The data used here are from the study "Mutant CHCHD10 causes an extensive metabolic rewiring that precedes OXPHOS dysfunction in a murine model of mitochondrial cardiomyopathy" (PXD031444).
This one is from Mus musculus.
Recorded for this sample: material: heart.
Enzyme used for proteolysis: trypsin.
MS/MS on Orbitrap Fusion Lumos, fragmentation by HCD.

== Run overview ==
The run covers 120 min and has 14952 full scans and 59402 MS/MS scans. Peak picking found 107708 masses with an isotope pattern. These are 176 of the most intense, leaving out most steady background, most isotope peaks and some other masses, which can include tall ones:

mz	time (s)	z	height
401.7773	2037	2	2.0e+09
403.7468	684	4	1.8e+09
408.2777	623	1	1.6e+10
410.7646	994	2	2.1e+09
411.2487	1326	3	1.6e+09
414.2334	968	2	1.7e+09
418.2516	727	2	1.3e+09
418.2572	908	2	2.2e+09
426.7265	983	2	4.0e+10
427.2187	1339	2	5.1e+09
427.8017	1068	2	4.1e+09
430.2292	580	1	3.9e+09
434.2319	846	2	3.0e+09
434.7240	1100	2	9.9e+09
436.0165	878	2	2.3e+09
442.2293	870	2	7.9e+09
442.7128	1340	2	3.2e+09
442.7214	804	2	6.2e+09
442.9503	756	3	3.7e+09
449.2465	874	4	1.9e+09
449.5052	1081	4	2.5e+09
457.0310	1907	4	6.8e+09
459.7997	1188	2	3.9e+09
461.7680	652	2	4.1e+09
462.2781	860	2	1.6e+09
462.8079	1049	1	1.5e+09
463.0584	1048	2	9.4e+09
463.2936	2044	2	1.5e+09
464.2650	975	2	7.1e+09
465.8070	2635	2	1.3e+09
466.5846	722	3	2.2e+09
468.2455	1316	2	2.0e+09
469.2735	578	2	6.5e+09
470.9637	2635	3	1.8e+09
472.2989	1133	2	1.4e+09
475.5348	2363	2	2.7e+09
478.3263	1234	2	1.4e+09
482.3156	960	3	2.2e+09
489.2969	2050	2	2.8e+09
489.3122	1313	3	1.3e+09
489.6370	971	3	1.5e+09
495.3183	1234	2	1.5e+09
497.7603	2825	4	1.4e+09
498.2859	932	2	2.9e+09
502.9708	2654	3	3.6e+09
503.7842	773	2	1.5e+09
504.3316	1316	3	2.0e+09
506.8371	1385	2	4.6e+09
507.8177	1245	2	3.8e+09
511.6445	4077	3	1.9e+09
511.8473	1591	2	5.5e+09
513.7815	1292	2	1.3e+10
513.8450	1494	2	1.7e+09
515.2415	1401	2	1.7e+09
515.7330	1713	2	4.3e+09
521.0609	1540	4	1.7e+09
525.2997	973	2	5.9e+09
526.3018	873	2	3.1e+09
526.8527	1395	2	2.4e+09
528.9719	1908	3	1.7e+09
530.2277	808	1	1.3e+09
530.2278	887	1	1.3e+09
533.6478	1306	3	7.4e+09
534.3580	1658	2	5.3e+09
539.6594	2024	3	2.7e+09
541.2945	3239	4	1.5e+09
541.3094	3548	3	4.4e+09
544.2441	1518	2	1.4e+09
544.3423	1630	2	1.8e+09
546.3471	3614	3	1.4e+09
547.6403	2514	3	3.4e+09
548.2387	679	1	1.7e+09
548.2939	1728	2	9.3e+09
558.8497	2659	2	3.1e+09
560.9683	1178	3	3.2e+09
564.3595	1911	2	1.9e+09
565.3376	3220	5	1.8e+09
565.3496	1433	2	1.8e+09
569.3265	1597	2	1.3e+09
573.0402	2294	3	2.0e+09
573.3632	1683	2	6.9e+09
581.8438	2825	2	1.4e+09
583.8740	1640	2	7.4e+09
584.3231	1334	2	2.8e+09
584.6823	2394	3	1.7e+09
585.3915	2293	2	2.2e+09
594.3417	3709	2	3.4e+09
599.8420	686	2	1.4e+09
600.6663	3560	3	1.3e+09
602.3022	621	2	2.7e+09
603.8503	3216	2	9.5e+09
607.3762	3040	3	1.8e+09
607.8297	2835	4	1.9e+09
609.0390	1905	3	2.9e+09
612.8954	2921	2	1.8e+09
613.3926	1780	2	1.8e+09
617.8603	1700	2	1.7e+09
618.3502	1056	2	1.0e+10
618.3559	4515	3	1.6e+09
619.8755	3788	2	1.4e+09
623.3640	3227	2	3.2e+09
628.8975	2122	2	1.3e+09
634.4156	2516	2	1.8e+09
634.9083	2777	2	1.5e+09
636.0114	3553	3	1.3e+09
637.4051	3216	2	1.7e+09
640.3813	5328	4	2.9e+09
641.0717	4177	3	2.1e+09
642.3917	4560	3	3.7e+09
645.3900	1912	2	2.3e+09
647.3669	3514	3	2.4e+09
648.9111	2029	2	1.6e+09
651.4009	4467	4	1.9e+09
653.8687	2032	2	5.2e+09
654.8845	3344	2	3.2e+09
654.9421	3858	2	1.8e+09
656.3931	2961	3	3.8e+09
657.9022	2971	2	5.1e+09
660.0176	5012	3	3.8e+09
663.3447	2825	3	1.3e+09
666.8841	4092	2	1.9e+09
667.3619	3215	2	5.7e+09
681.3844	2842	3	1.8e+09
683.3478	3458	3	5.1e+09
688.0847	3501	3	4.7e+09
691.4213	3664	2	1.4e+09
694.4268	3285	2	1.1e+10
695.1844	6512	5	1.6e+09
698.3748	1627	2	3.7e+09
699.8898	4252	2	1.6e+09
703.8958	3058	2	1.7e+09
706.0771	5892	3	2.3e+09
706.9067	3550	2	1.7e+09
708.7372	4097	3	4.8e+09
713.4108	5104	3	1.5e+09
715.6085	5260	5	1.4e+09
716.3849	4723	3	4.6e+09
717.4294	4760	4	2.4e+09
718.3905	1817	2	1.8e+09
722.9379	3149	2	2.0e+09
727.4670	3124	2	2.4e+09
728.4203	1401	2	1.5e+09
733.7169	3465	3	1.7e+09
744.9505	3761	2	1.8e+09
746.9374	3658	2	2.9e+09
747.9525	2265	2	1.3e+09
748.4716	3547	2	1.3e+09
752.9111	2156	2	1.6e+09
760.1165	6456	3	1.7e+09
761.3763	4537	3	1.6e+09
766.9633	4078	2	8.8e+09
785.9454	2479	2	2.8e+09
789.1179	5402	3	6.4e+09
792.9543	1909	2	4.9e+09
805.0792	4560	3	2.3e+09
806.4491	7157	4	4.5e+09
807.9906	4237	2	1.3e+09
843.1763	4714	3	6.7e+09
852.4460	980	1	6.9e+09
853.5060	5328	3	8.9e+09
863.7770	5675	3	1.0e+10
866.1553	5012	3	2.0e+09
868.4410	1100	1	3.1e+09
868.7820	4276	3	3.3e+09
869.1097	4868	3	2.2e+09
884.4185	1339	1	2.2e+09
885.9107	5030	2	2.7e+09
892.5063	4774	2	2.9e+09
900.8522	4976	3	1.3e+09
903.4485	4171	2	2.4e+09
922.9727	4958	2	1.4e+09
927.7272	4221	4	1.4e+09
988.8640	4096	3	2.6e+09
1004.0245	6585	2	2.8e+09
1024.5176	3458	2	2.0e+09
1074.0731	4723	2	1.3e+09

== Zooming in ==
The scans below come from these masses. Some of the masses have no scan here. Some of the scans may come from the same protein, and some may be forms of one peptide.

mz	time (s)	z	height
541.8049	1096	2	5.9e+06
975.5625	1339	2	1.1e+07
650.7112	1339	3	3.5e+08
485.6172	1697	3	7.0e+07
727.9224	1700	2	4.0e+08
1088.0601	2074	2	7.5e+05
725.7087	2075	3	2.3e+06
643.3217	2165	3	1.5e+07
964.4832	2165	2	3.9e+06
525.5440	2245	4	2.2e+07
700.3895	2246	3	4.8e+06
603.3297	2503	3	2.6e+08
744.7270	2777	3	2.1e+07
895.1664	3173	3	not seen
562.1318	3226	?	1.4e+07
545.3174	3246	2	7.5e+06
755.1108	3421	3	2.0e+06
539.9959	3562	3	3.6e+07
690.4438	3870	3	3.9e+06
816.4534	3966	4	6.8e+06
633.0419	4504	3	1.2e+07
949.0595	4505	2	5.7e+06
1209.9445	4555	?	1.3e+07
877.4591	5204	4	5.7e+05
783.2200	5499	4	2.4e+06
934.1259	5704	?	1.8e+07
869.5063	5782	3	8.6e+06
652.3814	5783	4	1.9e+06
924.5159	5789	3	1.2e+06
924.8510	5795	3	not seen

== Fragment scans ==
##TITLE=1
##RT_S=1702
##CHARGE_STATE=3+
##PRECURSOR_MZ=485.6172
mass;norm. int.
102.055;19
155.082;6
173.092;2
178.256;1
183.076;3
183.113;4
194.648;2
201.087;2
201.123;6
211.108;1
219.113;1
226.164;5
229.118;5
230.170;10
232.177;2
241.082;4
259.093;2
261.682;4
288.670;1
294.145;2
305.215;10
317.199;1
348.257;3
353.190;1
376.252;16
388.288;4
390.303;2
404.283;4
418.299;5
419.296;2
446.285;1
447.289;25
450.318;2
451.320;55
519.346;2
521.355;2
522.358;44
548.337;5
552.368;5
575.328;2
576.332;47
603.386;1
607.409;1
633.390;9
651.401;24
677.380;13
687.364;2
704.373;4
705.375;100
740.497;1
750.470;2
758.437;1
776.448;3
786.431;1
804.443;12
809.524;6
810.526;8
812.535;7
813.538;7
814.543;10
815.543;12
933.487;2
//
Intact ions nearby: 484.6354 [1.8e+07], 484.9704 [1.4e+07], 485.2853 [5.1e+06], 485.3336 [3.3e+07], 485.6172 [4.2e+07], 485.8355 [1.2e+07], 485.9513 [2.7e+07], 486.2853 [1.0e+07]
Identified fragments: 102.055 -> imm. E, 173.092 -> int AE-CO, 183.076 -> int AE-H2O, 201.087 -> int AE, 201.123 -> int EV-CO, 211.108 -> int EV-H2O, 226.164 -> y1(2+), 229.118 -> int EV, 241.082 -> int EE-H2O, 259.093 -> int EE, 261.682 -> y2(2+), 305.215 -> whole tag, 317.199 -> y3-H2O(2+), 348.257 -> a1, 376.252 -> b1, 419.296 -> a2, 447.289 -> b2, 451.320 -> y1, 522.358 -> y2, 548.337 -> a3, 576.332 -> b3, 633.390 -> y3-H2O, 651.401 -> y3, 677.380 -> a4, 687.364 -> b4-H2O, 705.375 -> b4, 750.470 -> y4, 776.448 -> a5, 786.431 -> b5-H2O, 804.443 -> b5, 933.487 -> b6
Best hit: [TMTpro]-AAEEVEAK[TMTpro] [0.99]
Protein: MICOS complex subunit Mic19 (Chchd3, Q9CRB9)

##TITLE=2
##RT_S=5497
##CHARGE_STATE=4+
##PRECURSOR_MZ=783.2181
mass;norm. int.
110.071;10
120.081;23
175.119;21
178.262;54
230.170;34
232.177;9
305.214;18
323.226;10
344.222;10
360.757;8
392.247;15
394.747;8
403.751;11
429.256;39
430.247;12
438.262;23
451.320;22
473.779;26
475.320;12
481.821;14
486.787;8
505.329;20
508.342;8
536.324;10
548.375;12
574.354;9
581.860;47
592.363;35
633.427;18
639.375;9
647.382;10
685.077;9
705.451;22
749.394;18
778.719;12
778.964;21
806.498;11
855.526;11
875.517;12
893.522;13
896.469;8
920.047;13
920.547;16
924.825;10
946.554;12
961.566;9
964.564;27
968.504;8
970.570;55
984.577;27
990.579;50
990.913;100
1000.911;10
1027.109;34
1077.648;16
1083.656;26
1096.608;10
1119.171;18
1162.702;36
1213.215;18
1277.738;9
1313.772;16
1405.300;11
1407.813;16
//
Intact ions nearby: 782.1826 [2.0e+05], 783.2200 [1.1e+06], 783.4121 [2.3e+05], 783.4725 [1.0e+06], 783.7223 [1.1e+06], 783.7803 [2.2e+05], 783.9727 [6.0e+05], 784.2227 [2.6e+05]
Identified fragments: 175.119 -> y1, 305.214 -> whole tag, 360.757 -> y3(2+), 392.247 -> b1, 481.821 -> y5(2+), 505.329 -> b2, 574.354 -> b3-H2O, 581.860 -> y7(2+), 592.363 -> b3, 639.375 -> y8(2+), 647.382 -> y11(3+), 685.077 -> y12(3+), 705.451 -> b4, 778.719 -> precursor-H2O(4+), 778.964 -> precursor-NH3(4+), 806.498 -> b5, 855.526 -> y9(2+), 875.517 -> b6-H2O, 893.522 -> b6, 920.047 -> y10(2+), 920.547 -> y10(2+) 13C, 946.554 -> b7-H2O, 961.566 -> y11-H2O(2+), 964.564 -> b7, 970.570 -> y11(2+), 984.577 -> b13(2+), 1027.109 -> y12(2+), 1077.648 -> b8, 1083.656 -> y13(2+), 1119.171 -> y14(2+), 1213.215 -> y16(2+), 1277.738 -> y8
Best hit: [TMTpro]-SISLTSALLTEK[TMTpro]DAELEK[TMTpro]LR [0.99]
Protein: CAP-Gly domain-containing linker protein 1 (Clip1, Q922J3)

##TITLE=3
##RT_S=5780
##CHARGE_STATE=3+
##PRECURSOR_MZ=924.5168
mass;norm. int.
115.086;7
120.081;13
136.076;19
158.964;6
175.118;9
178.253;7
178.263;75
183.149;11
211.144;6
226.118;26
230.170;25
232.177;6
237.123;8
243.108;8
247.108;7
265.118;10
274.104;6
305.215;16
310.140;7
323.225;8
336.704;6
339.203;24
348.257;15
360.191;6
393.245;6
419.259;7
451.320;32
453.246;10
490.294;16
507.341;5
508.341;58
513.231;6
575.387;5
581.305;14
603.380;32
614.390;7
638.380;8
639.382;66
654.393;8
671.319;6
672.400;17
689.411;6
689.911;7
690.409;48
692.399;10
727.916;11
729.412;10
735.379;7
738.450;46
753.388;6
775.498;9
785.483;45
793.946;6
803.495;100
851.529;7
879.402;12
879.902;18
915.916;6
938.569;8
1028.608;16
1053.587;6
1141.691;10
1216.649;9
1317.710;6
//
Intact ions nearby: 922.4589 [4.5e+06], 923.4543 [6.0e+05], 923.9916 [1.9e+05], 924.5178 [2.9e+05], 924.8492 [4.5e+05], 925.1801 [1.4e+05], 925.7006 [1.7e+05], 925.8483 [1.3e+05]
Identified fragments: 136.076 -> imm. Y, 183.149 -> int LP-CO, 211.144 -> int LP, 226.118 -> int PQ, 237.123 -> int TY-CO, 243.108 -> int NQ, 247.108 -> int TY-H2O, 265.118 -> int TY, 305.215 -> whole tag, 339.203 -> int LPQ, 419.259 -> b1, 451.320 -> y1, 453.246 -> int PQLN, 490.294 -> b2, 508.341 -> y2, 575.387 -> a3, 581.305 -> int PQLNQ, 603.380 -> b3, 639.382 -> y3, 672.400 -> b4-H2O, 690.409 -> b4, 738.450 -> y4, 775.498 -> a5, 785.483 -> b5-H2O, 803.495 -> b5, 851.529 -> y5, 938.569 -> y6, 1028.608 -> b7, 1053.587 -> y7, 1141.691 -> b8, 1216.649 -> y8, 1317.710 -> y9
Best hit: [TMTpro]-NAISLPQLNQATYDSLVMGK[TMTpro] [0.99]
Protein: Cdc42 effector protein 1 (Cdc42ep1, Q91W92)

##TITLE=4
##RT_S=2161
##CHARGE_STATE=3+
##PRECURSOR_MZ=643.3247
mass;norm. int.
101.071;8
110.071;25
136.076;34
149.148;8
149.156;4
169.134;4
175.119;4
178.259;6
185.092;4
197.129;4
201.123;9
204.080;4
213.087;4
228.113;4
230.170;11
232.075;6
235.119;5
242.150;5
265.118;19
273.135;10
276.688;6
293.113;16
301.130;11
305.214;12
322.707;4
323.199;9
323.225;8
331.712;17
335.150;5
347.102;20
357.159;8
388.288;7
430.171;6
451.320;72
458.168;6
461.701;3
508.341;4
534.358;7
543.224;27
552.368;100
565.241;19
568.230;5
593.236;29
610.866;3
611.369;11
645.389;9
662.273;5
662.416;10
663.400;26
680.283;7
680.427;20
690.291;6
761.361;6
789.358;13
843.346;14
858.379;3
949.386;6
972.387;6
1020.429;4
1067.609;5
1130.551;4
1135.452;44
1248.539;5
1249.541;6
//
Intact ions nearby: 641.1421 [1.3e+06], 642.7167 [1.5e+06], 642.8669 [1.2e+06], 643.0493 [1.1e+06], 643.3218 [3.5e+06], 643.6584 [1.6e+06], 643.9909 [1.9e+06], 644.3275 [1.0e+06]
Identified fragments: 101.071 -> imm. Q, 110.071 -> imm. H, 136.076 -> imm. Y, 169.134 -> int PV-CO, 197.129 -> int PV, 204.080 -> int C[Carbamidomethyl]A-CO, 232.075 -> int C[Carbamidomethyl]A, 235.119 -> int HP, 242.150 -> int LQ, 265.118 -> a2, 273.135 -> int YH-CO, 276.688 -> y2(2+), 293.113 -> b2, 301.130 -> int YH, 305.214 -> whole tag, 331.712 -> y3-H2O(2+), 347.102 -> int C[Carbamidomethyl]AD, 357.159 -> int PVC[Carbamidomethyl], 430.171 -> int EYH, 451.320 -> y1, 534.358 -> y2-H2O, 543.224 -> int PVC[Carbamidomethyl]AD, 552.368 -> y2, 565.241 -> a4, 568.230 -> b9(2+), 593.236 -> b4, 662.416 -> y3-H2O, 663.400 -> y3-NH3, 680.283 -> b11-NH3(2+), 680.427 -> y3, 690.291 -> b5, 761.361 -> a6, 789.358 -> b6, 949.386 -> b7, 1020.429 -> b8, 1135.452 -> b9, 1248.539 -> b10, 1249.541 -> b10 13C
Best hit: YEYHPVC[Carbamidomethyl]ADLQTK[TMTpro] [0.99]
Protein: MICOS complex subunit Mic19 (Chchd3, Q9CRB9)

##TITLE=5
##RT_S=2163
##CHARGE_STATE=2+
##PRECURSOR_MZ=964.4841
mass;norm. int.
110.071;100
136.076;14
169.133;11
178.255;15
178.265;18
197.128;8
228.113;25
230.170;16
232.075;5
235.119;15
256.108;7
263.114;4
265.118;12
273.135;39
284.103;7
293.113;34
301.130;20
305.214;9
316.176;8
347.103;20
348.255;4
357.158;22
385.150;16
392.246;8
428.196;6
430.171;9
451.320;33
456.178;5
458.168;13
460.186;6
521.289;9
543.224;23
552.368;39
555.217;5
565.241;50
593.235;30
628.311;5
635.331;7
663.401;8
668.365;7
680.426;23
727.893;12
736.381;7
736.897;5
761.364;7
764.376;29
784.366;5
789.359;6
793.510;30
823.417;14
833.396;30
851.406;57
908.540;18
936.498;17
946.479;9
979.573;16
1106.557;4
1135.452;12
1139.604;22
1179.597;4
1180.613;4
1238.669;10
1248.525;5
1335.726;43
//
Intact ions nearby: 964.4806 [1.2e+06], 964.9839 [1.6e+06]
Same neutral mass as scan 4, at another charge and at about the same time. The peaks in common include scan 4's b2, b4, b6, b9, b10, y1, y2 and y3.
Identified fragments: 110.071 -> imm. H, 136.076 -> imm. Y, 169.133 -> int PV-CO, 197.128 -> int PV, 232.075 -> int C[Carbamidomethyl]A, 235.119 -> int HP, 265.118 -> a2, 273.135 -> int YH-CO, 293.113 -> b2, 301.130 -> int YH, 305.214 -> whole tag, 347.103 -> int C[Carbamidomethyl]AD, 357.158 -> int PVC[Carbamidomethyl], 428.196 -> int PVC[Carbamidomethyl]A, 430.171 -> int EYH, 451.320 -> y1, 456.178 -> b3, 460.186 -> int C[Carbamidomethyl]ADL, 543.224 -> int PVC[Carbamidomethyl]AD, 552.368 -> y2, 565.241 -> a4, 593.235 -> b4, 663.401 -> y3-NH3, 668.365 -> y9(2+), 680.426 -> y3, 727.893 -> y10-H2O(2+), 736.897 -> y10(2+), 761.364 -> a6, 789.359 -> b6, 793.510 -> y4, 908.540 -> y5, 979.573 -> y6, 1135.452 -> b9, 1139.604 -> y7, 1238.669 -> y8, 1248.525 -> b10, 1335.726 -> y9
Best hit: YEYHPVC[Carbamidomethyl]ADLQTK[TMTpro] [0.99]
Protein: MICOS complex subunit Mic19 (Chchd3, Q9CRB9)

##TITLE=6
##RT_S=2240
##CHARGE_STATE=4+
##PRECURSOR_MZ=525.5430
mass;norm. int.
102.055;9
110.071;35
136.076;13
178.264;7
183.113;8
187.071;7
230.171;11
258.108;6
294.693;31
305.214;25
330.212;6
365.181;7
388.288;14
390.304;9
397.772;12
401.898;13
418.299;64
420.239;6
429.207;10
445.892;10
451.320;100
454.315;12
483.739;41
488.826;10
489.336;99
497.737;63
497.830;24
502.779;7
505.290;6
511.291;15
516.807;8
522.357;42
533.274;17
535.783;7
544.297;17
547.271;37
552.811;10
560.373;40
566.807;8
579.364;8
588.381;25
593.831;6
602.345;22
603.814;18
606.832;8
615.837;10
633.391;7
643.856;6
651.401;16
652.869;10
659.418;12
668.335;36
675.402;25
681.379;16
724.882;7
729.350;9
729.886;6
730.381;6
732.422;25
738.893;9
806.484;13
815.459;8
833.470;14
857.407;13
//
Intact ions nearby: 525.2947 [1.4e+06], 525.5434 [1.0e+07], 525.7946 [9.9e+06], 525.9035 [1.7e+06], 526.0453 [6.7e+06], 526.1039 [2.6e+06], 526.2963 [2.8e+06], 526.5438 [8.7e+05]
Identified fragments: 102.055 -> imm. E, 110.071 -> imm. H, 305.214 -> whole tag, 365.181 -> b4(2+), 420.239 -> b1, 429.207 -> b5(2+), 445.892 -> b9(3+), 451.320 -> y1, 497.737 -> b6(2+), 522.357 -> y2, 547.271 -> b7(2+), 603.814 -> b8(2+), 633.391 -> y3-H2O, 651.401 -> y3, 668.335 -> b9(2+), 724.882 -> b10(2+), 729.350 -> b4, 857.407 -> b5
Best hit: [TMTpro]-DGHDQHVLELEAK[TMTpro] [0.99]
Protein: CAP-Gly domain-containing linker protein 1 (Clip1, Q922J3)

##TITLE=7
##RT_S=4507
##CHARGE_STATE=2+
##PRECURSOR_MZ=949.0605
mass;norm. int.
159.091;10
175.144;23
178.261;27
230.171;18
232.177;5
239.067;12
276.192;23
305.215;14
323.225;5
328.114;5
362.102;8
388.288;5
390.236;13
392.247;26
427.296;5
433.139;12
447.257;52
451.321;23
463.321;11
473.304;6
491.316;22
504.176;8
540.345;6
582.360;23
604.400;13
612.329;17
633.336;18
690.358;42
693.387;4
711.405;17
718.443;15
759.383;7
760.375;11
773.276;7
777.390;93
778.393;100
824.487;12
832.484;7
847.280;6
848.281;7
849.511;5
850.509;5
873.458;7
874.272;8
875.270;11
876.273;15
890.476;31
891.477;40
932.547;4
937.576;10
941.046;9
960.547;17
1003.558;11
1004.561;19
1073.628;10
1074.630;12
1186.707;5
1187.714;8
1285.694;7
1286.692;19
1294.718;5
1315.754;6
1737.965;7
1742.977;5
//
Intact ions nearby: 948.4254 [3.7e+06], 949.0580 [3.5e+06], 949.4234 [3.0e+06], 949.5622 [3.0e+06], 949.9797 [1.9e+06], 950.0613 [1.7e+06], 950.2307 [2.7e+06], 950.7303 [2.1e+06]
Identified fragments: 305.215 -> whole tag, 392.247 -> b1, 451.321 -> y1, 463.321 -> a2, 473.304 -> b2-H2O, 491.316 -> b2, 582.360 -> y2, 604.400 -> b3, 693.387 -> y3-H2O, 711.405 -> y3, 718.443 -> b4, 824.487 -> y4, 832.484 -> b5, 932.547 -> a6, 937.576 -> y5, 960.547 -> b6, 1073.628 -> b7, 1074.630 -> b7 13C, 1186.707 -> b8, 1315.754 -> b9
Best hit: [TMTpro]-SVLNNQLLEMK[TMTpro] [0.99]
Protein: CAP-Gly domain-containing linker protein 1 (Clip1, Q922J3)

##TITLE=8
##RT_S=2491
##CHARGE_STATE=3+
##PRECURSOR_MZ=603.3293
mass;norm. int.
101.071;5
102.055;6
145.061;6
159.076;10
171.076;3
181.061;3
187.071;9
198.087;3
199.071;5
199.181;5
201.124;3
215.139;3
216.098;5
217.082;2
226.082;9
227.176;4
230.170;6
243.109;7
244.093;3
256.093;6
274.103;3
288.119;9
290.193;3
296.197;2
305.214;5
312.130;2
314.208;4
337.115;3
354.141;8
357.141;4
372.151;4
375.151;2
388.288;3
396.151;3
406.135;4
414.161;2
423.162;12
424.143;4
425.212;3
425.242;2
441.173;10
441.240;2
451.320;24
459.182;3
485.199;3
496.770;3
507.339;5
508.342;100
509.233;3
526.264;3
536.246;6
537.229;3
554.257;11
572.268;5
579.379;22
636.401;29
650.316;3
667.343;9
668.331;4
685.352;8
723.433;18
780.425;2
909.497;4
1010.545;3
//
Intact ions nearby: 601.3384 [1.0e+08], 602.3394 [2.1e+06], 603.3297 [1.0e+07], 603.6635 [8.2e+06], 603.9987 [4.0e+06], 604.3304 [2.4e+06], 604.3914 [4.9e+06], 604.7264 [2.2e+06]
Identified fragments: -
Best hit: unassigned

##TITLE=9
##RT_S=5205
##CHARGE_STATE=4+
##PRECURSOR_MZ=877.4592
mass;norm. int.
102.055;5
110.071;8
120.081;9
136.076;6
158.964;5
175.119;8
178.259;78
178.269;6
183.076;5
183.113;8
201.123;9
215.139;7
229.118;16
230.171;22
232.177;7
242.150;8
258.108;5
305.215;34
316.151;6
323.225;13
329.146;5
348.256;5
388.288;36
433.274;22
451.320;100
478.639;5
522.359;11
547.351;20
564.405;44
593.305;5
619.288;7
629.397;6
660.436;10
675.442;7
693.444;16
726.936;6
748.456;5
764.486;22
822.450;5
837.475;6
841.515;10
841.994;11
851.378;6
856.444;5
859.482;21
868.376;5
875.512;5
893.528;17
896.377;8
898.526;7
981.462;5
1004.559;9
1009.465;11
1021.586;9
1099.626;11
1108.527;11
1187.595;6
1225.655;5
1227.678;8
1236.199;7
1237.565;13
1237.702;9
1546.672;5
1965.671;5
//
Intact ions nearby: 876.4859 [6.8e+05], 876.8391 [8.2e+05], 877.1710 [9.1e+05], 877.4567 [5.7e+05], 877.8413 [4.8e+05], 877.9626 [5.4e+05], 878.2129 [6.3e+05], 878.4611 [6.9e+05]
Identified fragments: 102.055 -> imm. E, 110.071 -> imm. H, 201.123 -> a2, 229.118 -> b2, 305.215 -> whole tag, 316.151 -> b3, 329.146 -> int QEA, 451.320 -> y1, 564.405 -> y2, 619.288 -> b11(2+), 660.436 -> int LNK[TMTpro], 675.442 -> y3-H2O, 693.444 -> y3, 764.486 -> y4, 868.376 -> a8, 875.512 -> y5-H2O, 893.528 -> y5, 896.377 -> b8, 981.462 -> a9, 1004.559 -> y6-NH3, 1009.465 -> b9, 1021.586 -> y6, 1108.527 -> b10, 1237.565 -> b11
Best hit: LDSAEDQHLVEMEDTLNK[TMTpro]LQEAEIK[TMTpro] [0.99]
Protein: CAP-Gly domain-containing linker protein 1 (Clip1, Q922J3)

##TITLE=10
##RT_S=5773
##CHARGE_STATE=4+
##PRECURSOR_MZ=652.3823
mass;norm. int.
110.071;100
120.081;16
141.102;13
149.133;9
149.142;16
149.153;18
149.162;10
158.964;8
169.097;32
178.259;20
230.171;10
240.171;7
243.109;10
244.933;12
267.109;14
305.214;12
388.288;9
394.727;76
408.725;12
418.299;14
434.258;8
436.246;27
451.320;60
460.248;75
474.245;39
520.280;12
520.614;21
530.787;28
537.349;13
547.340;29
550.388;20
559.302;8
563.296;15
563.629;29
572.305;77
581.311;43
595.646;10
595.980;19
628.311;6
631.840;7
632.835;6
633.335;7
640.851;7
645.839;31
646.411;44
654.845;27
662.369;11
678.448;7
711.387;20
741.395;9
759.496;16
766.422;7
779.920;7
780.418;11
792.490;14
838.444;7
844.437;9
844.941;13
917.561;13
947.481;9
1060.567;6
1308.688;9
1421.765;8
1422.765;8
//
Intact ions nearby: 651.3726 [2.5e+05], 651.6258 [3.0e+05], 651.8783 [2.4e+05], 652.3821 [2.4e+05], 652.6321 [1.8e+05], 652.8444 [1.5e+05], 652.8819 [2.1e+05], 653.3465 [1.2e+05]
Identified fragments: 305.214 -> whole tag, 434.258 -> b1, 451.320 -> y1, 547.340 -> b2, 550.388 -> y2, 646.411 -> b3, 678.448 -> y3, 759.496 -> b4, 780.418 -> y11-NH3(2+), 792.490 -> y4, 917.561 -> b6
Best hit: [TMTpro]-ELVLTGLQDSLNQVNQVK[TMTpro] [0.99]
Protein: CAP-Gly domain-containing linker protein 1 (Clip1, Q922J3)

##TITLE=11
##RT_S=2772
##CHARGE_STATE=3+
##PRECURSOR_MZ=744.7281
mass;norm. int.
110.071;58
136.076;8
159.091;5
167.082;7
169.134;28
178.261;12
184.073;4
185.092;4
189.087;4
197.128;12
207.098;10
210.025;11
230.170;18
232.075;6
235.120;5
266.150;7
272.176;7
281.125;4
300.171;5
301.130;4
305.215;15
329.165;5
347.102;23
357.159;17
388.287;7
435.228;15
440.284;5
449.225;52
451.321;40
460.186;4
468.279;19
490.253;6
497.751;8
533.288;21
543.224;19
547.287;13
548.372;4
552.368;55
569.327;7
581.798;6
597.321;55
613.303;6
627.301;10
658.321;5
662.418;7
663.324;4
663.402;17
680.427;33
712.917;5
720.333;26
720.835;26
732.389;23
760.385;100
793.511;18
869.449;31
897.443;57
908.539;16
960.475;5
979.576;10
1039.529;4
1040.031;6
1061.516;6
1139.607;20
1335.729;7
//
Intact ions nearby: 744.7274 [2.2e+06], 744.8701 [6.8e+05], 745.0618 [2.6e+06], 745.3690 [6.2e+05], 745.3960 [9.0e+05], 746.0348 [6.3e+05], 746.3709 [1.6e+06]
Relative to scan 5, this peptide measures about 304.21 Da heavier. Shared peaks include scan 5's y1, y2, y3, y4, y5, y6, y7 and y9. Shifted by that mass: that scan's b2 to 597.321, b3 to 760.385, b4 to 897.443.
Identified fragments: 110.071 -> imm. H, 136.076 -> imm. Y, 169.134 -> int PV-CO, 197.128 -> int PV, 232.075 -> int C[Carbamidomethyl]A, 235.120 -> int HP, 301.130 -> int YH, 305.215 -> whole tag, 347.102 -> int C[Carbamidomethyl]AD, 357.159 -> int PVC[Carbamidomethyl], 440.284 -> a1, 449.225 -> b4(2+), 451.321 -> y1, 460.186 -> int C[Carbamidomethyl]ADL, 468.279 -> b1, 497.751 -> b5(2+), 543.224 -> int PVC[Carbamidomethyl]AD, 547.287 -> b6(2+), 552.368 -> y2, 569.327 -> a2, 597.321 -> b2, 627.301 -> b7(2+), 662.418 -> y3-H2O, 663.402 -> y3-NH3, 680.427 -> y3, 720.333 -> b9(2+), 720.835 -> b9(2+) 13C, 732.389 -> a3, 760.385 -> b3, 793.511 -> y4, 869.449 -> a4, 897.443 -> b4, 908.539 -> y5, 979.576 -> y6, 1139.607 -> y7, 1335.729 -> y9
Best hit: [TMTpro]-YEYHPVC[Carbamidomethyl]ADLQTK[TMTpro] [0.99]
Protein: MICOS complex subunit Mic19 (Chchd3, Q9CRB9)

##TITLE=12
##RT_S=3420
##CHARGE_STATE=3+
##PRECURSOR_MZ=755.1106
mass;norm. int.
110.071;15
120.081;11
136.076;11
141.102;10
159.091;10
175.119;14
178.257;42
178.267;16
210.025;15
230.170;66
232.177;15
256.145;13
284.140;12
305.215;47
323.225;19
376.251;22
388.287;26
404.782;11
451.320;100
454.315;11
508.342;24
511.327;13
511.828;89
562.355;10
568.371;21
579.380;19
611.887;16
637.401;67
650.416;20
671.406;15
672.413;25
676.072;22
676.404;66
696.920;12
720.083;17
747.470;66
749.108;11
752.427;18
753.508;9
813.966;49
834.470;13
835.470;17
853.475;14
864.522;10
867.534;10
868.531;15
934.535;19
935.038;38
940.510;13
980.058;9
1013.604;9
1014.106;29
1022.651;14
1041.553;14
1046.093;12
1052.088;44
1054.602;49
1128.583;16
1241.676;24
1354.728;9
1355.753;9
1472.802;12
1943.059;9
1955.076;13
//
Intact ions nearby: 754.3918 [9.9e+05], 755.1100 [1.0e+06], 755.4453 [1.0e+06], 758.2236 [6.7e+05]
Identified fragments: 159.091 -> imm. W, 305.215 -> whole tag, 376.251 -> b1, 404.782 -> b2(2+), 451.320 -> y1, 454.315 -> b3(2+), 511.828 -> b4(2+), 568.371 -> b5(2+), 611.887 -> b6(2+), 637.401 -> y2, 696.920 -> b8-H2O(2+), 749.108 -> precursor-H2O(3+), 752.427 -> y3, 813.966 -> b10(2+), 835.470 -> y4-H2O, 853.475 -> y4, 940.510 -> y5, 1022.651 -> b4, 1041.553 -> y6, 1128.583 -> y7, 1241.676 -> y8
Best hit: [TMTpro]-AK[TMTpro]VDLSTSTDWK[TMTpro] [0.99]
Protein: ADP-ribose glycohydrolase MACROD1 (Macrod1, Q922B1)

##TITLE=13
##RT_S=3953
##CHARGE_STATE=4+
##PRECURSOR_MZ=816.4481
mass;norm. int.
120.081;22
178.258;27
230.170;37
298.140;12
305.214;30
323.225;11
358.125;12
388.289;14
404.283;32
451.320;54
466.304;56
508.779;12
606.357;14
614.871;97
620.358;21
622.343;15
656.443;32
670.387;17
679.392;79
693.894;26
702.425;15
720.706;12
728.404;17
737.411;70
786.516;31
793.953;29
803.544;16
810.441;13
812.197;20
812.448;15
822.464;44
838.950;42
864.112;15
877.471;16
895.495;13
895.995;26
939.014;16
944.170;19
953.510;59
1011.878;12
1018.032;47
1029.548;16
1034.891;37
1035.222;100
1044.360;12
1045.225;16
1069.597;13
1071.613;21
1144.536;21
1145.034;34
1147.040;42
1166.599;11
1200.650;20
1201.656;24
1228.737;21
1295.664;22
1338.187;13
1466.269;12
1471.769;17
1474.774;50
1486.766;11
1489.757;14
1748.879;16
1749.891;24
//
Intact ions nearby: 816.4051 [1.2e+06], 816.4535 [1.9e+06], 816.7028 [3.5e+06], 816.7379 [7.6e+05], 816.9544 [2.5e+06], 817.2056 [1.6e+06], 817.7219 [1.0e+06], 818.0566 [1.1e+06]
Identified fragments: 120.081 -> imm. F, 298.140 -> int EPA, 305.214 -> whole tag, 404.283 -> b1, 451.320 -> y1, 466.304 -> y5(2+), 606.357 -> y8-NH3(2+), 614.871 -> y8(2+), 620.358 -> b10(2+), 656.443 -> b3-NH3, 670.387 -> y9-H2O(2+), 679.392 -> y9(2+), 693.894 -> b11(2+), 728.404 -> b12-H2O(2+), 737.411 -> b12(2+), 786.516 -> y4-NH3, 793.953 -> b13(2+), 803.544 -> y4, 810.441 -> y11(2+), 812.197 -> precursor-NH3(4+), 812.448 -> precursor-NH3(4+) 13C, 822.464 -> b14(2+), 838.950 -> y12(2+), 864.112 -> y22(3+), 895.495 -> y13(2+), 895.995 -> b15(2+), 939.014 -> y14(2+), 953.510 -> b16(2+), 1018.032 -> b17(2+), 1166.599 -> b20(2+), 1228.737 -> y8, 1295.664 -> y22(2+)
Best hit: [TMTpro]-VLRPPGGGSNFSLGFDEPAEQPVRK[TMTpro] [0.90]
Protein: Jupiter microtubule associated homolog 1 (Jpt1, P97825)

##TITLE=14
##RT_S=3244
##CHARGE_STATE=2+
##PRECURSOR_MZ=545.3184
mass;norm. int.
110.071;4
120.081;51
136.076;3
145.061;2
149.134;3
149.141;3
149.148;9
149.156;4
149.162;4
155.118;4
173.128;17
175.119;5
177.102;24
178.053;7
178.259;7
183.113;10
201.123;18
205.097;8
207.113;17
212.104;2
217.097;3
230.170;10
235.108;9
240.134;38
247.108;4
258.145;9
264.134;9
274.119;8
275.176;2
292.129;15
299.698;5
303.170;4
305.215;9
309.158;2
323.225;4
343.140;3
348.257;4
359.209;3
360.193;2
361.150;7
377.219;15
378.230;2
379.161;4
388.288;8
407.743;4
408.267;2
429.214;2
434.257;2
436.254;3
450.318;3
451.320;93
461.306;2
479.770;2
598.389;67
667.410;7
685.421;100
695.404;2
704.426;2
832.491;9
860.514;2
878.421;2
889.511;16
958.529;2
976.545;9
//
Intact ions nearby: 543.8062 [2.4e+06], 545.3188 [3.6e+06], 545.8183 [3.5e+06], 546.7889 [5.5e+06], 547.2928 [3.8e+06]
Identified fragments: 120.081 -> imm. F, 145.061 -> int SG, 173.128 -> a2, 177.102 -> int GF-CO, 183.113 -> b2-H2O, 201.123 -> b2, 205.097 -> int GF, 207.113 -> int FS-CO, 217.097 -> int FS-H2O, 235.108 -> int FS, 240.134 -> b3-H2O, 258.145 -> b3, 274.119 -> int SGF-H2O, 292.129 -> int SGF, 305.215 -> whole tag, 379.161 -> int SGFS, 407.743 -> y4-H2O(2+), 436.254 -> y5-H2O(2+), 451.320 -> y1, 479.770 -> y6-H2O(2+), 598.389 -> y2, 667.410 -> y3-H2O, 685.421 -> y3, 832.491 -> y4, 889.511 -> y5, 958.529 -> y6-H2O, 976.545 -> y6
Best hit: LSGFSFK[TMTpro] [0.99]
Protein: Myristoylated alanine-rich C-kinase substrate (Marcks, P26645)

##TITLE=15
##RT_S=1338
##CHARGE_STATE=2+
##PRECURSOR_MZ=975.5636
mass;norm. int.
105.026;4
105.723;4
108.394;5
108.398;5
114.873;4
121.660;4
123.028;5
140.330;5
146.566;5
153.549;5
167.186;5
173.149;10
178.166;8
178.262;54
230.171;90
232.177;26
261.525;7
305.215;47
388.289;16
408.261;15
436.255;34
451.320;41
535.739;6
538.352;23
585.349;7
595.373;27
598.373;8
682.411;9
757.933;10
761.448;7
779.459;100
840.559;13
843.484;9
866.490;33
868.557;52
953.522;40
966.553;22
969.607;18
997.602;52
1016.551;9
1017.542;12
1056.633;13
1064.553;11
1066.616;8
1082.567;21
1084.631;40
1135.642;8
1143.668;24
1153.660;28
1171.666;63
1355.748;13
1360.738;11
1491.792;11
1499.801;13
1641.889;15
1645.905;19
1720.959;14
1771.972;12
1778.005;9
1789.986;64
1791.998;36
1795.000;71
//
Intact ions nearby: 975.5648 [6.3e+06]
Identified fragments: 305.215 -> whole tag, 408.261 -> a1, 436.255 -> b1, 451.320 -> y1, 538.352 -> y2, 595.373 -> y3, 682.411 -> y4, 757.933 -> y9(2+), 761.448 -> y5-H2O, 779.459 -> y5, 840.559 -> a2, 866.490 -> y6, 868.557 -> b2, 953.522 -> y7, 966.553 -> precursor-H2O(2+), 969.607 -> a3, 997.602 -> b3, 1056.633 -> a4, 1064.553 -> y8-H2O, 1066.616 -> b4-H2O, 1082.567 -> y8, 1084.631 -> b4, 1143.668 -> a5, 1153.660 -> b5-H2O, 1171.666 -> b5, 1355.748 -> b7, 1499.801 -> b9
Best hit: [TMTpro]-MK[TMTpro]ESSPSGSK[TMTpro] [0.99]
Protein: MICOS complex subunit Mic19 (Chchd3, Q9CRB9)

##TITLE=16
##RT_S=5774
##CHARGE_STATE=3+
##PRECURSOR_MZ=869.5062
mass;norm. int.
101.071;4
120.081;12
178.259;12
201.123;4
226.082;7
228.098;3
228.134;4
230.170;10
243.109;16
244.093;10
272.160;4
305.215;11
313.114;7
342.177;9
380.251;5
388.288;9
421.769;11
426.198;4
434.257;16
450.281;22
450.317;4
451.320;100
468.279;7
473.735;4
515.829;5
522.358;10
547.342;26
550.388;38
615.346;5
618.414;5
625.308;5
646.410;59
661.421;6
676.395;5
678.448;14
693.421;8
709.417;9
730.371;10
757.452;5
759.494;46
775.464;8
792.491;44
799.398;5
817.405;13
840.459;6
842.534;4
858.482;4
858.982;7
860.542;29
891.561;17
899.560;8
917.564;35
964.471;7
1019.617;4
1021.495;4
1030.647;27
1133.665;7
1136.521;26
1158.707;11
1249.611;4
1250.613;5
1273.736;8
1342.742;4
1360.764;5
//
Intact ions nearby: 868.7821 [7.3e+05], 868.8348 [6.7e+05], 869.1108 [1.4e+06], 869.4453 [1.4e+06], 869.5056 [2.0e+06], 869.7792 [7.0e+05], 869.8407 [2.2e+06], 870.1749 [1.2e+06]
Same neutral mass as scan 10, in a different charge state and at about the same time. The peaks in common include scan 10's b2, b3, b4, b6, y1, y2, y3 and y4.
Identified fragments: 101.071 -> imm. Q, 201.123 -> int SL, 228.134 -> int LN, 243.109 -> int NQ, 244.093 -> int QD, 272.160 -> int LTG, 305.215 -> whole tag, 342.177 -> int NQV, 434.257 -> b1, 451.320 -> y1, 547.342 -> b2, 550.388 -> y2, 618.414 -> a3, 646.410 -> b3, 661.421 -> y3-NH3, 678.448 -> y3, 759.494 -> b4, 775.464 -> y4-NH3, 792.491 -> y4, 842.534 -> b5-H2O, 860.542 -> b5, 891.561 -> y5, 899.560 -> b6-H2O, 917.564 -> b6, 1019.617 -> y6, 1030.647 -> b7, 1133.665 -> y7, 1158.707 -> b8, 1273.736 -> b9, 1360.764 -> b10
Best hit: [TMTpro]-ELVLTGLQDSLNQVNQVK[TMTpro] [0.99]
Protein: CAP-Gly domain-containing linker protein 1 (Clip1, Q922J3)
Likely interfering peptide: [TMTpro]-YFDSFGDLSSASAIM[Oxidation]GNAK[TMTpro], 3+, precursor 869.11. Ions: 522.358 -> y2, 615.346 -> b2, 693.421 -> y4, 730.371 -> b3, 817.405 -> b4, 840.459 -> y5, 964.471 -> b5, 1021.495 -> b6, 1136.521 -> b7, 1249.611 -> b8

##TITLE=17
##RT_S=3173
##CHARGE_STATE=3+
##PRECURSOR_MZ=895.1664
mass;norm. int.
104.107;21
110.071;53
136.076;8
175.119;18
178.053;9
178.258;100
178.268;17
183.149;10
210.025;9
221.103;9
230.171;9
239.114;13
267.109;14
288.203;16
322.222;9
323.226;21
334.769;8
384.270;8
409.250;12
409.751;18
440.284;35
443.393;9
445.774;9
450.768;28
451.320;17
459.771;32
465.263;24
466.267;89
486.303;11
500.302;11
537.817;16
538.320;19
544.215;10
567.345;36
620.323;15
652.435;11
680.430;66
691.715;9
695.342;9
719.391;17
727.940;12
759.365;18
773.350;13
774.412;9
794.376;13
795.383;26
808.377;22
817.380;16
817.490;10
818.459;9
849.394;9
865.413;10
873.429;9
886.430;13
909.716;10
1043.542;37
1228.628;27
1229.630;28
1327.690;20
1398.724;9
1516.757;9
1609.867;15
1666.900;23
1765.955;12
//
Identified fragments: 110.071 -> imm. H, 136.076 -> imm. Y, 175.119 -> y1, 288.203 -> y2, 409.250 -> b4(2+), 409.751 -> b4(2+) 13C, 440.284 -> a1, 450.768 -> b5-H2O(2+), 459.771 -> b5(2+), 500.302 -> b6-H2O(2+), 537.817 -> b7(2+), 538.320 -> b7(2+) 13C, 567.345 -> b2, 652.435 -> a3, 680.430 -> b3, 727.940 -> b11(2+), 774.412 -> y7, 817.490 -> b4, 1043.542 -> y10, 1228.628 -> y12, 1229.630 -> y12 13C, 1327.690 -> y13, 1398.724 -> y14
Best hit: [TMTpro]-YVIHTVGPIAVGQPTASQAAELR picked at isotope +1 [0.85]
Protein: ADP-ribose glycohydrolase MACROD1 (Macrod1, Q922B1)

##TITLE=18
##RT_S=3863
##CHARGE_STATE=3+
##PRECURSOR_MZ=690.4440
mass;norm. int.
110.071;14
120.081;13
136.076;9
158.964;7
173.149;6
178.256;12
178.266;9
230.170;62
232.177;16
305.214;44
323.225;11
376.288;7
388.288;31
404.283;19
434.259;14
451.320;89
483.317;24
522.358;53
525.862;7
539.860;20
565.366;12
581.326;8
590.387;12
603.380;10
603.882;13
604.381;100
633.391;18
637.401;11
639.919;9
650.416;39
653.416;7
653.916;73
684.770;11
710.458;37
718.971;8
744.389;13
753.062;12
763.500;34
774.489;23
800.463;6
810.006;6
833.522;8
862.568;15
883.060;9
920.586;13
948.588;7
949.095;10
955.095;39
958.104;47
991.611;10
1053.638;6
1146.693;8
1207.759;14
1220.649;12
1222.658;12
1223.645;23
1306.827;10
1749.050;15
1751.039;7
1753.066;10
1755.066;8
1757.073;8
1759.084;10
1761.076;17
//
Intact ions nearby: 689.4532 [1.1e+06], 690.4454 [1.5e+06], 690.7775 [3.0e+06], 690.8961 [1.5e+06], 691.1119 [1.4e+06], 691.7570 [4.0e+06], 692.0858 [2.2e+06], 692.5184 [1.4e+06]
Identified fragments: 305.214 -> whole tag, 376.288 -> a1, 404.283 -> b1, 451.320 -> y1, 483.317 -> b3(2+), 522.358 -> y2, 539.860 -> b4(2+), 604.381 -> b5(2+), 633.391 -> y3-NH3, 650.416 -> y3, 653.916 -> b6(2+), 684.770 -> precursor-NH3(3+), 710.458 -> b7(2+), 763.500 -> y4, 774.489 -> b8(2+), 810.006 -> b9(2+), 833.522 -> y9(2+), 862.568 -> y5, 991.611 -> y6, 1207.759 -> b5, 1306.827 -> b6
Best hit: [TMTpro]-VK[TMTpro]ELEVLQAK[TMTpro] [0.99]
Protein: CAP-Gly domain-containing linker protein 1 (Clip1, Q922J3)

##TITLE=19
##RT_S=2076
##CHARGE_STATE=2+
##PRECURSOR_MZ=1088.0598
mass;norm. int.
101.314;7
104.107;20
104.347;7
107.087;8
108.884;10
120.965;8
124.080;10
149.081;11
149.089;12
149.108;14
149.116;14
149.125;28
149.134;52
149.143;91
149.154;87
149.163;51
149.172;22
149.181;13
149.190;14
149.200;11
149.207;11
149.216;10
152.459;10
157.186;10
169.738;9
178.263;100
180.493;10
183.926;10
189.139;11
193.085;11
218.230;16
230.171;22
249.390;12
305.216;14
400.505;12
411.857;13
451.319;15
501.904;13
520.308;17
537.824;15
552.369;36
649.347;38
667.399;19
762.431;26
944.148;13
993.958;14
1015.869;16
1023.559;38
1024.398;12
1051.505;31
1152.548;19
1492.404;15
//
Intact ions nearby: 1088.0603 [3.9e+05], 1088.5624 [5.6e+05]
Identified fragments: 305.216 -> whole tag, 451.319 -> y1, 520.308 -> b2, 552.369 -> y2, 649.347 -> b3, 667.399 -> y3, 762.431 -> b4, 1023.559 -> y7, 1051.505 -> b6, 1152.548 -> b7
Best hit: [TMTpro]-NTELC[Carbamidomethyl]ETPATSDTK[TMTpro] [0.99]
Protein: UBX domain-containing protein 4 (Ubxn4, A0A0R4J078)

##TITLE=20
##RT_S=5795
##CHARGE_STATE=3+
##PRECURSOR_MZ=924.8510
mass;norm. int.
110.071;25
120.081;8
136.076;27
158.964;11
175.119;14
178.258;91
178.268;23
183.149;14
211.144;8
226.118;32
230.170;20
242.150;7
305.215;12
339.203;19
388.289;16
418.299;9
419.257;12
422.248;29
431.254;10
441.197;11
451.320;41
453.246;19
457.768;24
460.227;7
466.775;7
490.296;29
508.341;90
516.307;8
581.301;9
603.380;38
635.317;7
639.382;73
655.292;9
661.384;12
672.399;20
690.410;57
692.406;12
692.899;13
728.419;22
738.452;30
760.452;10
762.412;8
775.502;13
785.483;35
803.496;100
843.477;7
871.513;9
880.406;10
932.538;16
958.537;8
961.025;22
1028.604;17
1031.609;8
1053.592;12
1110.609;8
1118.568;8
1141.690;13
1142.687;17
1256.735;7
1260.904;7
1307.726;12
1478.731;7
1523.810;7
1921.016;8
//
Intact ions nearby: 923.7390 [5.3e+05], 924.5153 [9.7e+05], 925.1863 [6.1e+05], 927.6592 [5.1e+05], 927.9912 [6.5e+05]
Identified fragments: 136.076 -> imm. Y, 183.149 -> int LP-CO, 211.144 -> int LP, 226.118 -> int PQ, 242.150 -> int QL, 305.215 -> whole tag, 339.203 -> int LPQ, 419.257 -> b1, 451.320 -> y1, 453.246 -> int PQLN, 490.296 -> b2, 508.341 -> y2, 581.301 -> int PQLNQ, 603.380 -> b3, 639.382 -> y3, 672.399 -> b4-H2O, 690.410 -> b4, 738.452 -> y4, 775.502 -> a5, 785.483 -> b5-H2O, 803.496 -> b5, 1028.604 -> b7, 1053.592 -> y7, 1141.690 -> b8, 1142.687 -> b8 13C
Best hit: [TMTpro]-NAISLPQLNQATYDSLVMGK[TMTpro] picked at isotope +1 [0.95]; else [TMTpro]-NAISLPQLN[Deamidated]QATYDSLVMGK[TMTpro] [0.05]
A deamidated peptide is hard to tell from a heavier isotope of the unmodified one.
Protein: Cdc42 effector protein 1 (Cdc42ep1, Q91W92)

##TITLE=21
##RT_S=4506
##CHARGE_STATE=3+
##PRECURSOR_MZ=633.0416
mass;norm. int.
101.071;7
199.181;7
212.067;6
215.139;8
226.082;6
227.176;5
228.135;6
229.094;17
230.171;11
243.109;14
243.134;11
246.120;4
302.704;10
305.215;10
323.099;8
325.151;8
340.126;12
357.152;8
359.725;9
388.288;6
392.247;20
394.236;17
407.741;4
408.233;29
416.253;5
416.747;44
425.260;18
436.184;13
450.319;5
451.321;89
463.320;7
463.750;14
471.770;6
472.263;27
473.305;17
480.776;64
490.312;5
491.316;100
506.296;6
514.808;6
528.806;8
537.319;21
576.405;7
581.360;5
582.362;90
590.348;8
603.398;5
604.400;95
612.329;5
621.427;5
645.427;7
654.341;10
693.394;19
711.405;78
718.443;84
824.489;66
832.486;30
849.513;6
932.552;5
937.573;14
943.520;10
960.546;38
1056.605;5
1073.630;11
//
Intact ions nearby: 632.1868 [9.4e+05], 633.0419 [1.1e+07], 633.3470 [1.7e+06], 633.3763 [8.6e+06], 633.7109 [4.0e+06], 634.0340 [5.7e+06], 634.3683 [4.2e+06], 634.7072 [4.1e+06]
Same neutral mass as scan 7, at another charge and at about the same time. Shared peaks include that scan's b5, b6, b7, y1, y2, y3, y4 and y5.
Identified fragments: 101.071 -> imm. Q, 199.181 -> int LL-CO, 215.139 -> int LE-CO, 227.176 -> int LL, 228.135 -> int LN, 229.094 -> int NN, 243.109 -> int NQ, 243.134 -> int LE, 305.215 -> whole tag, 357.152 -> int NNQ, 392.247 -> b1, 451.321 -> y1, 463.320 -> a2, 473.305 -> b2-H2O, 491.316 -> b2, 576.405 -> a3, 582.362 -> y2, 604.400 -> b3, 693.394 -> y3-H2O, 711.405 -> y3, 718.443 -> b4, 824.489 -> y4, 832.486 -> b5, 932.552 -> a6, 937.573 -> y5, 943.520 -> b6-NH3, 960.546 -> b6, 1056.605 -> b7-NH3, 1073.630 -> b7
Best hit: [TMTpro]-SVLNNQLLEMK[TMTpro] [0.99]
Protein: CAP-Gly domain-containing linker protein 1 (Clip1, Q922J3)

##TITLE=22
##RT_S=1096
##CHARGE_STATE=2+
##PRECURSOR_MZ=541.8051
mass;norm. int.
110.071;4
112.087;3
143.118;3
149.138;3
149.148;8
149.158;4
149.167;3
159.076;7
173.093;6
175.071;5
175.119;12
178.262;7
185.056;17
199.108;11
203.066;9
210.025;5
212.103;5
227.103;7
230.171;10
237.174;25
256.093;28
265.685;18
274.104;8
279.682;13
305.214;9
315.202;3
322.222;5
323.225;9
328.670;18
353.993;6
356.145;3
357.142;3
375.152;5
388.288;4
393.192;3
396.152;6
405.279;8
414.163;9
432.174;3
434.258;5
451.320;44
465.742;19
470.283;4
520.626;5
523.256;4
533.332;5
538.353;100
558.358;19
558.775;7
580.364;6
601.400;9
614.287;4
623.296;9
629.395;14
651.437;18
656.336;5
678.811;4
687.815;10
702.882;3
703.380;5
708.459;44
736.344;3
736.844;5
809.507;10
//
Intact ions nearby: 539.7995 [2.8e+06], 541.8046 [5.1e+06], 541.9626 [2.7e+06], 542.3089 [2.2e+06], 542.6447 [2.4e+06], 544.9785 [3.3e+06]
Identified fragments: 159.076 -> int SA, 173.093 -> int AT, 175.071 -> a2, 185.056 -> b2-H2O, 203.066 -> b2, 256.093 -> b3-H2O, 274.104 -> b3, 305.214 -> whole tag, 357.142 -> b4-H2O, 375.152 -> b4, 414.163 -> b5-H2O, 432.174 -> b5, 451.320 -> y1, 538.353 -> y2, 651.437 -> y3, 708.459 -> y4, 809.507 -> y5
Best hit: DSATGLSK[TMTpro] [0.99]
Protein: Splicing factor U2AF 65 kDa subunit (U2af2, P26369)

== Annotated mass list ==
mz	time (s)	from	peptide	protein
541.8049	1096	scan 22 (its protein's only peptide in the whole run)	DSATGLSK[TMTpro]	U2af2 (rests on one peptide)
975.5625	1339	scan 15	[TMTpro]-MK[TMTpro]ESSPSGSK[TMTpro]	Chchd3
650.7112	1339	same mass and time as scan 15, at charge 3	[TMTpro]-MK[TMTpro]ESSPSGSK[TMTpro]	Chchd3
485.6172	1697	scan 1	[TMTpro]-AAEEVEAK[TMTpro]	Chchd3
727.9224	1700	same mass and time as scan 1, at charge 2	[TMTpro]-AAEEVEAK[TMTpro]	Chchd3
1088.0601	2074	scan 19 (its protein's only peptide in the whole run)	[TMTpro]-NTELC[Carbamidomethyl]ETPATSDTK[TMTpro]	Ubxn4 (rests on one peptide)
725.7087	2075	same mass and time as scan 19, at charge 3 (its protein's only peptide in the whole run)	[TMTpro]-NTELC[Carbamidomethyl]ETPATSDTK[TMTpro]	Ubxn4 (rests on one peptide)
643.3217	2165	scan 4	YEYHPVC[Carbamidomethyl]ADLQTK[TMTpro]	Chchd3
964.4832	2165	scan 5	YEYHPVC[Carbamidomethyl]ADLQTK[TMTpro]	Chchd3
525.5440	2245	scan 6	[TMTpro]-DGHDQHVLELEAK[TMTpro]	Clip1
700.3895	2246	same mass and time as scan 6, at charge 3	[TMTpro]-DGHDQHVLELEAK[TMTpro]	Clip1
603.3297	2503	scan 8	no label	-
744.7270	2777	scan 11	[TMTpro]-YEYHPVC[Carbamidomethyl]ADLQTK[TMTpro]	Chchd3
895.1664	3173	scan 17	[TMTpro]-YVIHTVGPIAVGQPTASQAAELR picked at isotope +1	Macrod1
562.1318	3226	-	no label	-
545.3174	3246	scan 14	LSGFSFK[TMTpro]	Marcks
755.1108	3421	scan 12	[TMTpro]-AK[TMTpro]VDLSTSTDWK[TMTpro]	Macrod1
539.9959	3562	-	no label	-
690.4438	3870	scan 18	[TMTpro]-VK[TMTpro]ELEVLQAK[TMTpro]	Clip1
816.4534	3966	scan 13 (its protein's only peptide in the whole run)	[TMTpro]-VLRPPGGGSNFSLGFDEPAEQPVRK[TMTpro]	Jpt1 (rests on one peptide)
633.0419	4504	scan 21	[TMTpro]-SVLNNQLLEMK[TMTpro]	Clip1
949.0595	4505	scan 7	[TMTpro]-SVLNNQLLEMK[TMTpro]	Clip1
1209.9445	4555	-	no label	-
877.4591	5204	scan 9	LDSAEDQHLVEMEDTLNK[TMTpro]LQEAEIK[TMTpro]	Clip1
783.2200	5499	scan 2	[TMTpro]-SISLTSALLTEK[TMTpro]DAELEK[TMTpro]LR	Clip1
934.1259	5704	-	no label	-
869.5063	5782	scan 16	[TMTpro]-ELVLTGLQDSLNQVNQVK[TMTpro]	Clip1
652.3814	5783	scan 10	[TMTpro]-ELVLTGLQDSLNQVNQVK[TMTpro]	Clip1
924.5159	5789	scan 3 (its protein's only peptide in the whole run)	[TMTpro]-NAISLPQLNQATYDSLVMGK[TMTpro]	Cdc42ep1 (rests on one peptide)
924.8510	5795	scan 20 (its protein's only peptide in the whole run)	[TMTpro]-NAISLPQLNQATYDSLVMGK[TMTpro] picked at isotope +1	Cdc42ep1 (rests on one peptide)

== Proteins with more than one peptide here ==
- Scans 1, 4, 5, 11 and 15: 3 peptides of MICOS complex subunit Mic19 (Chchd3, Q9CRB9). These scans cover residues 36-45, 166-173 and 177-189 of its 227 residues.
- Scans 2, 6, 7, 9, 10, 16, 18 and 21: 6 peptides of CAP-Gly domain-containing linker protein 1 (Clip1, Q922J3). These scans cover residues 396-408, 670-704, 782-799, 1157-1167 and 1187-1206 of its 1391 residues.
- Scans 12 and 17: 2 peptides of ADP-ribose glycohydrolase MACROD1 (Macrod1, Q922B1). These scans cover residues 83-94 and 220-242 of its 323 residues.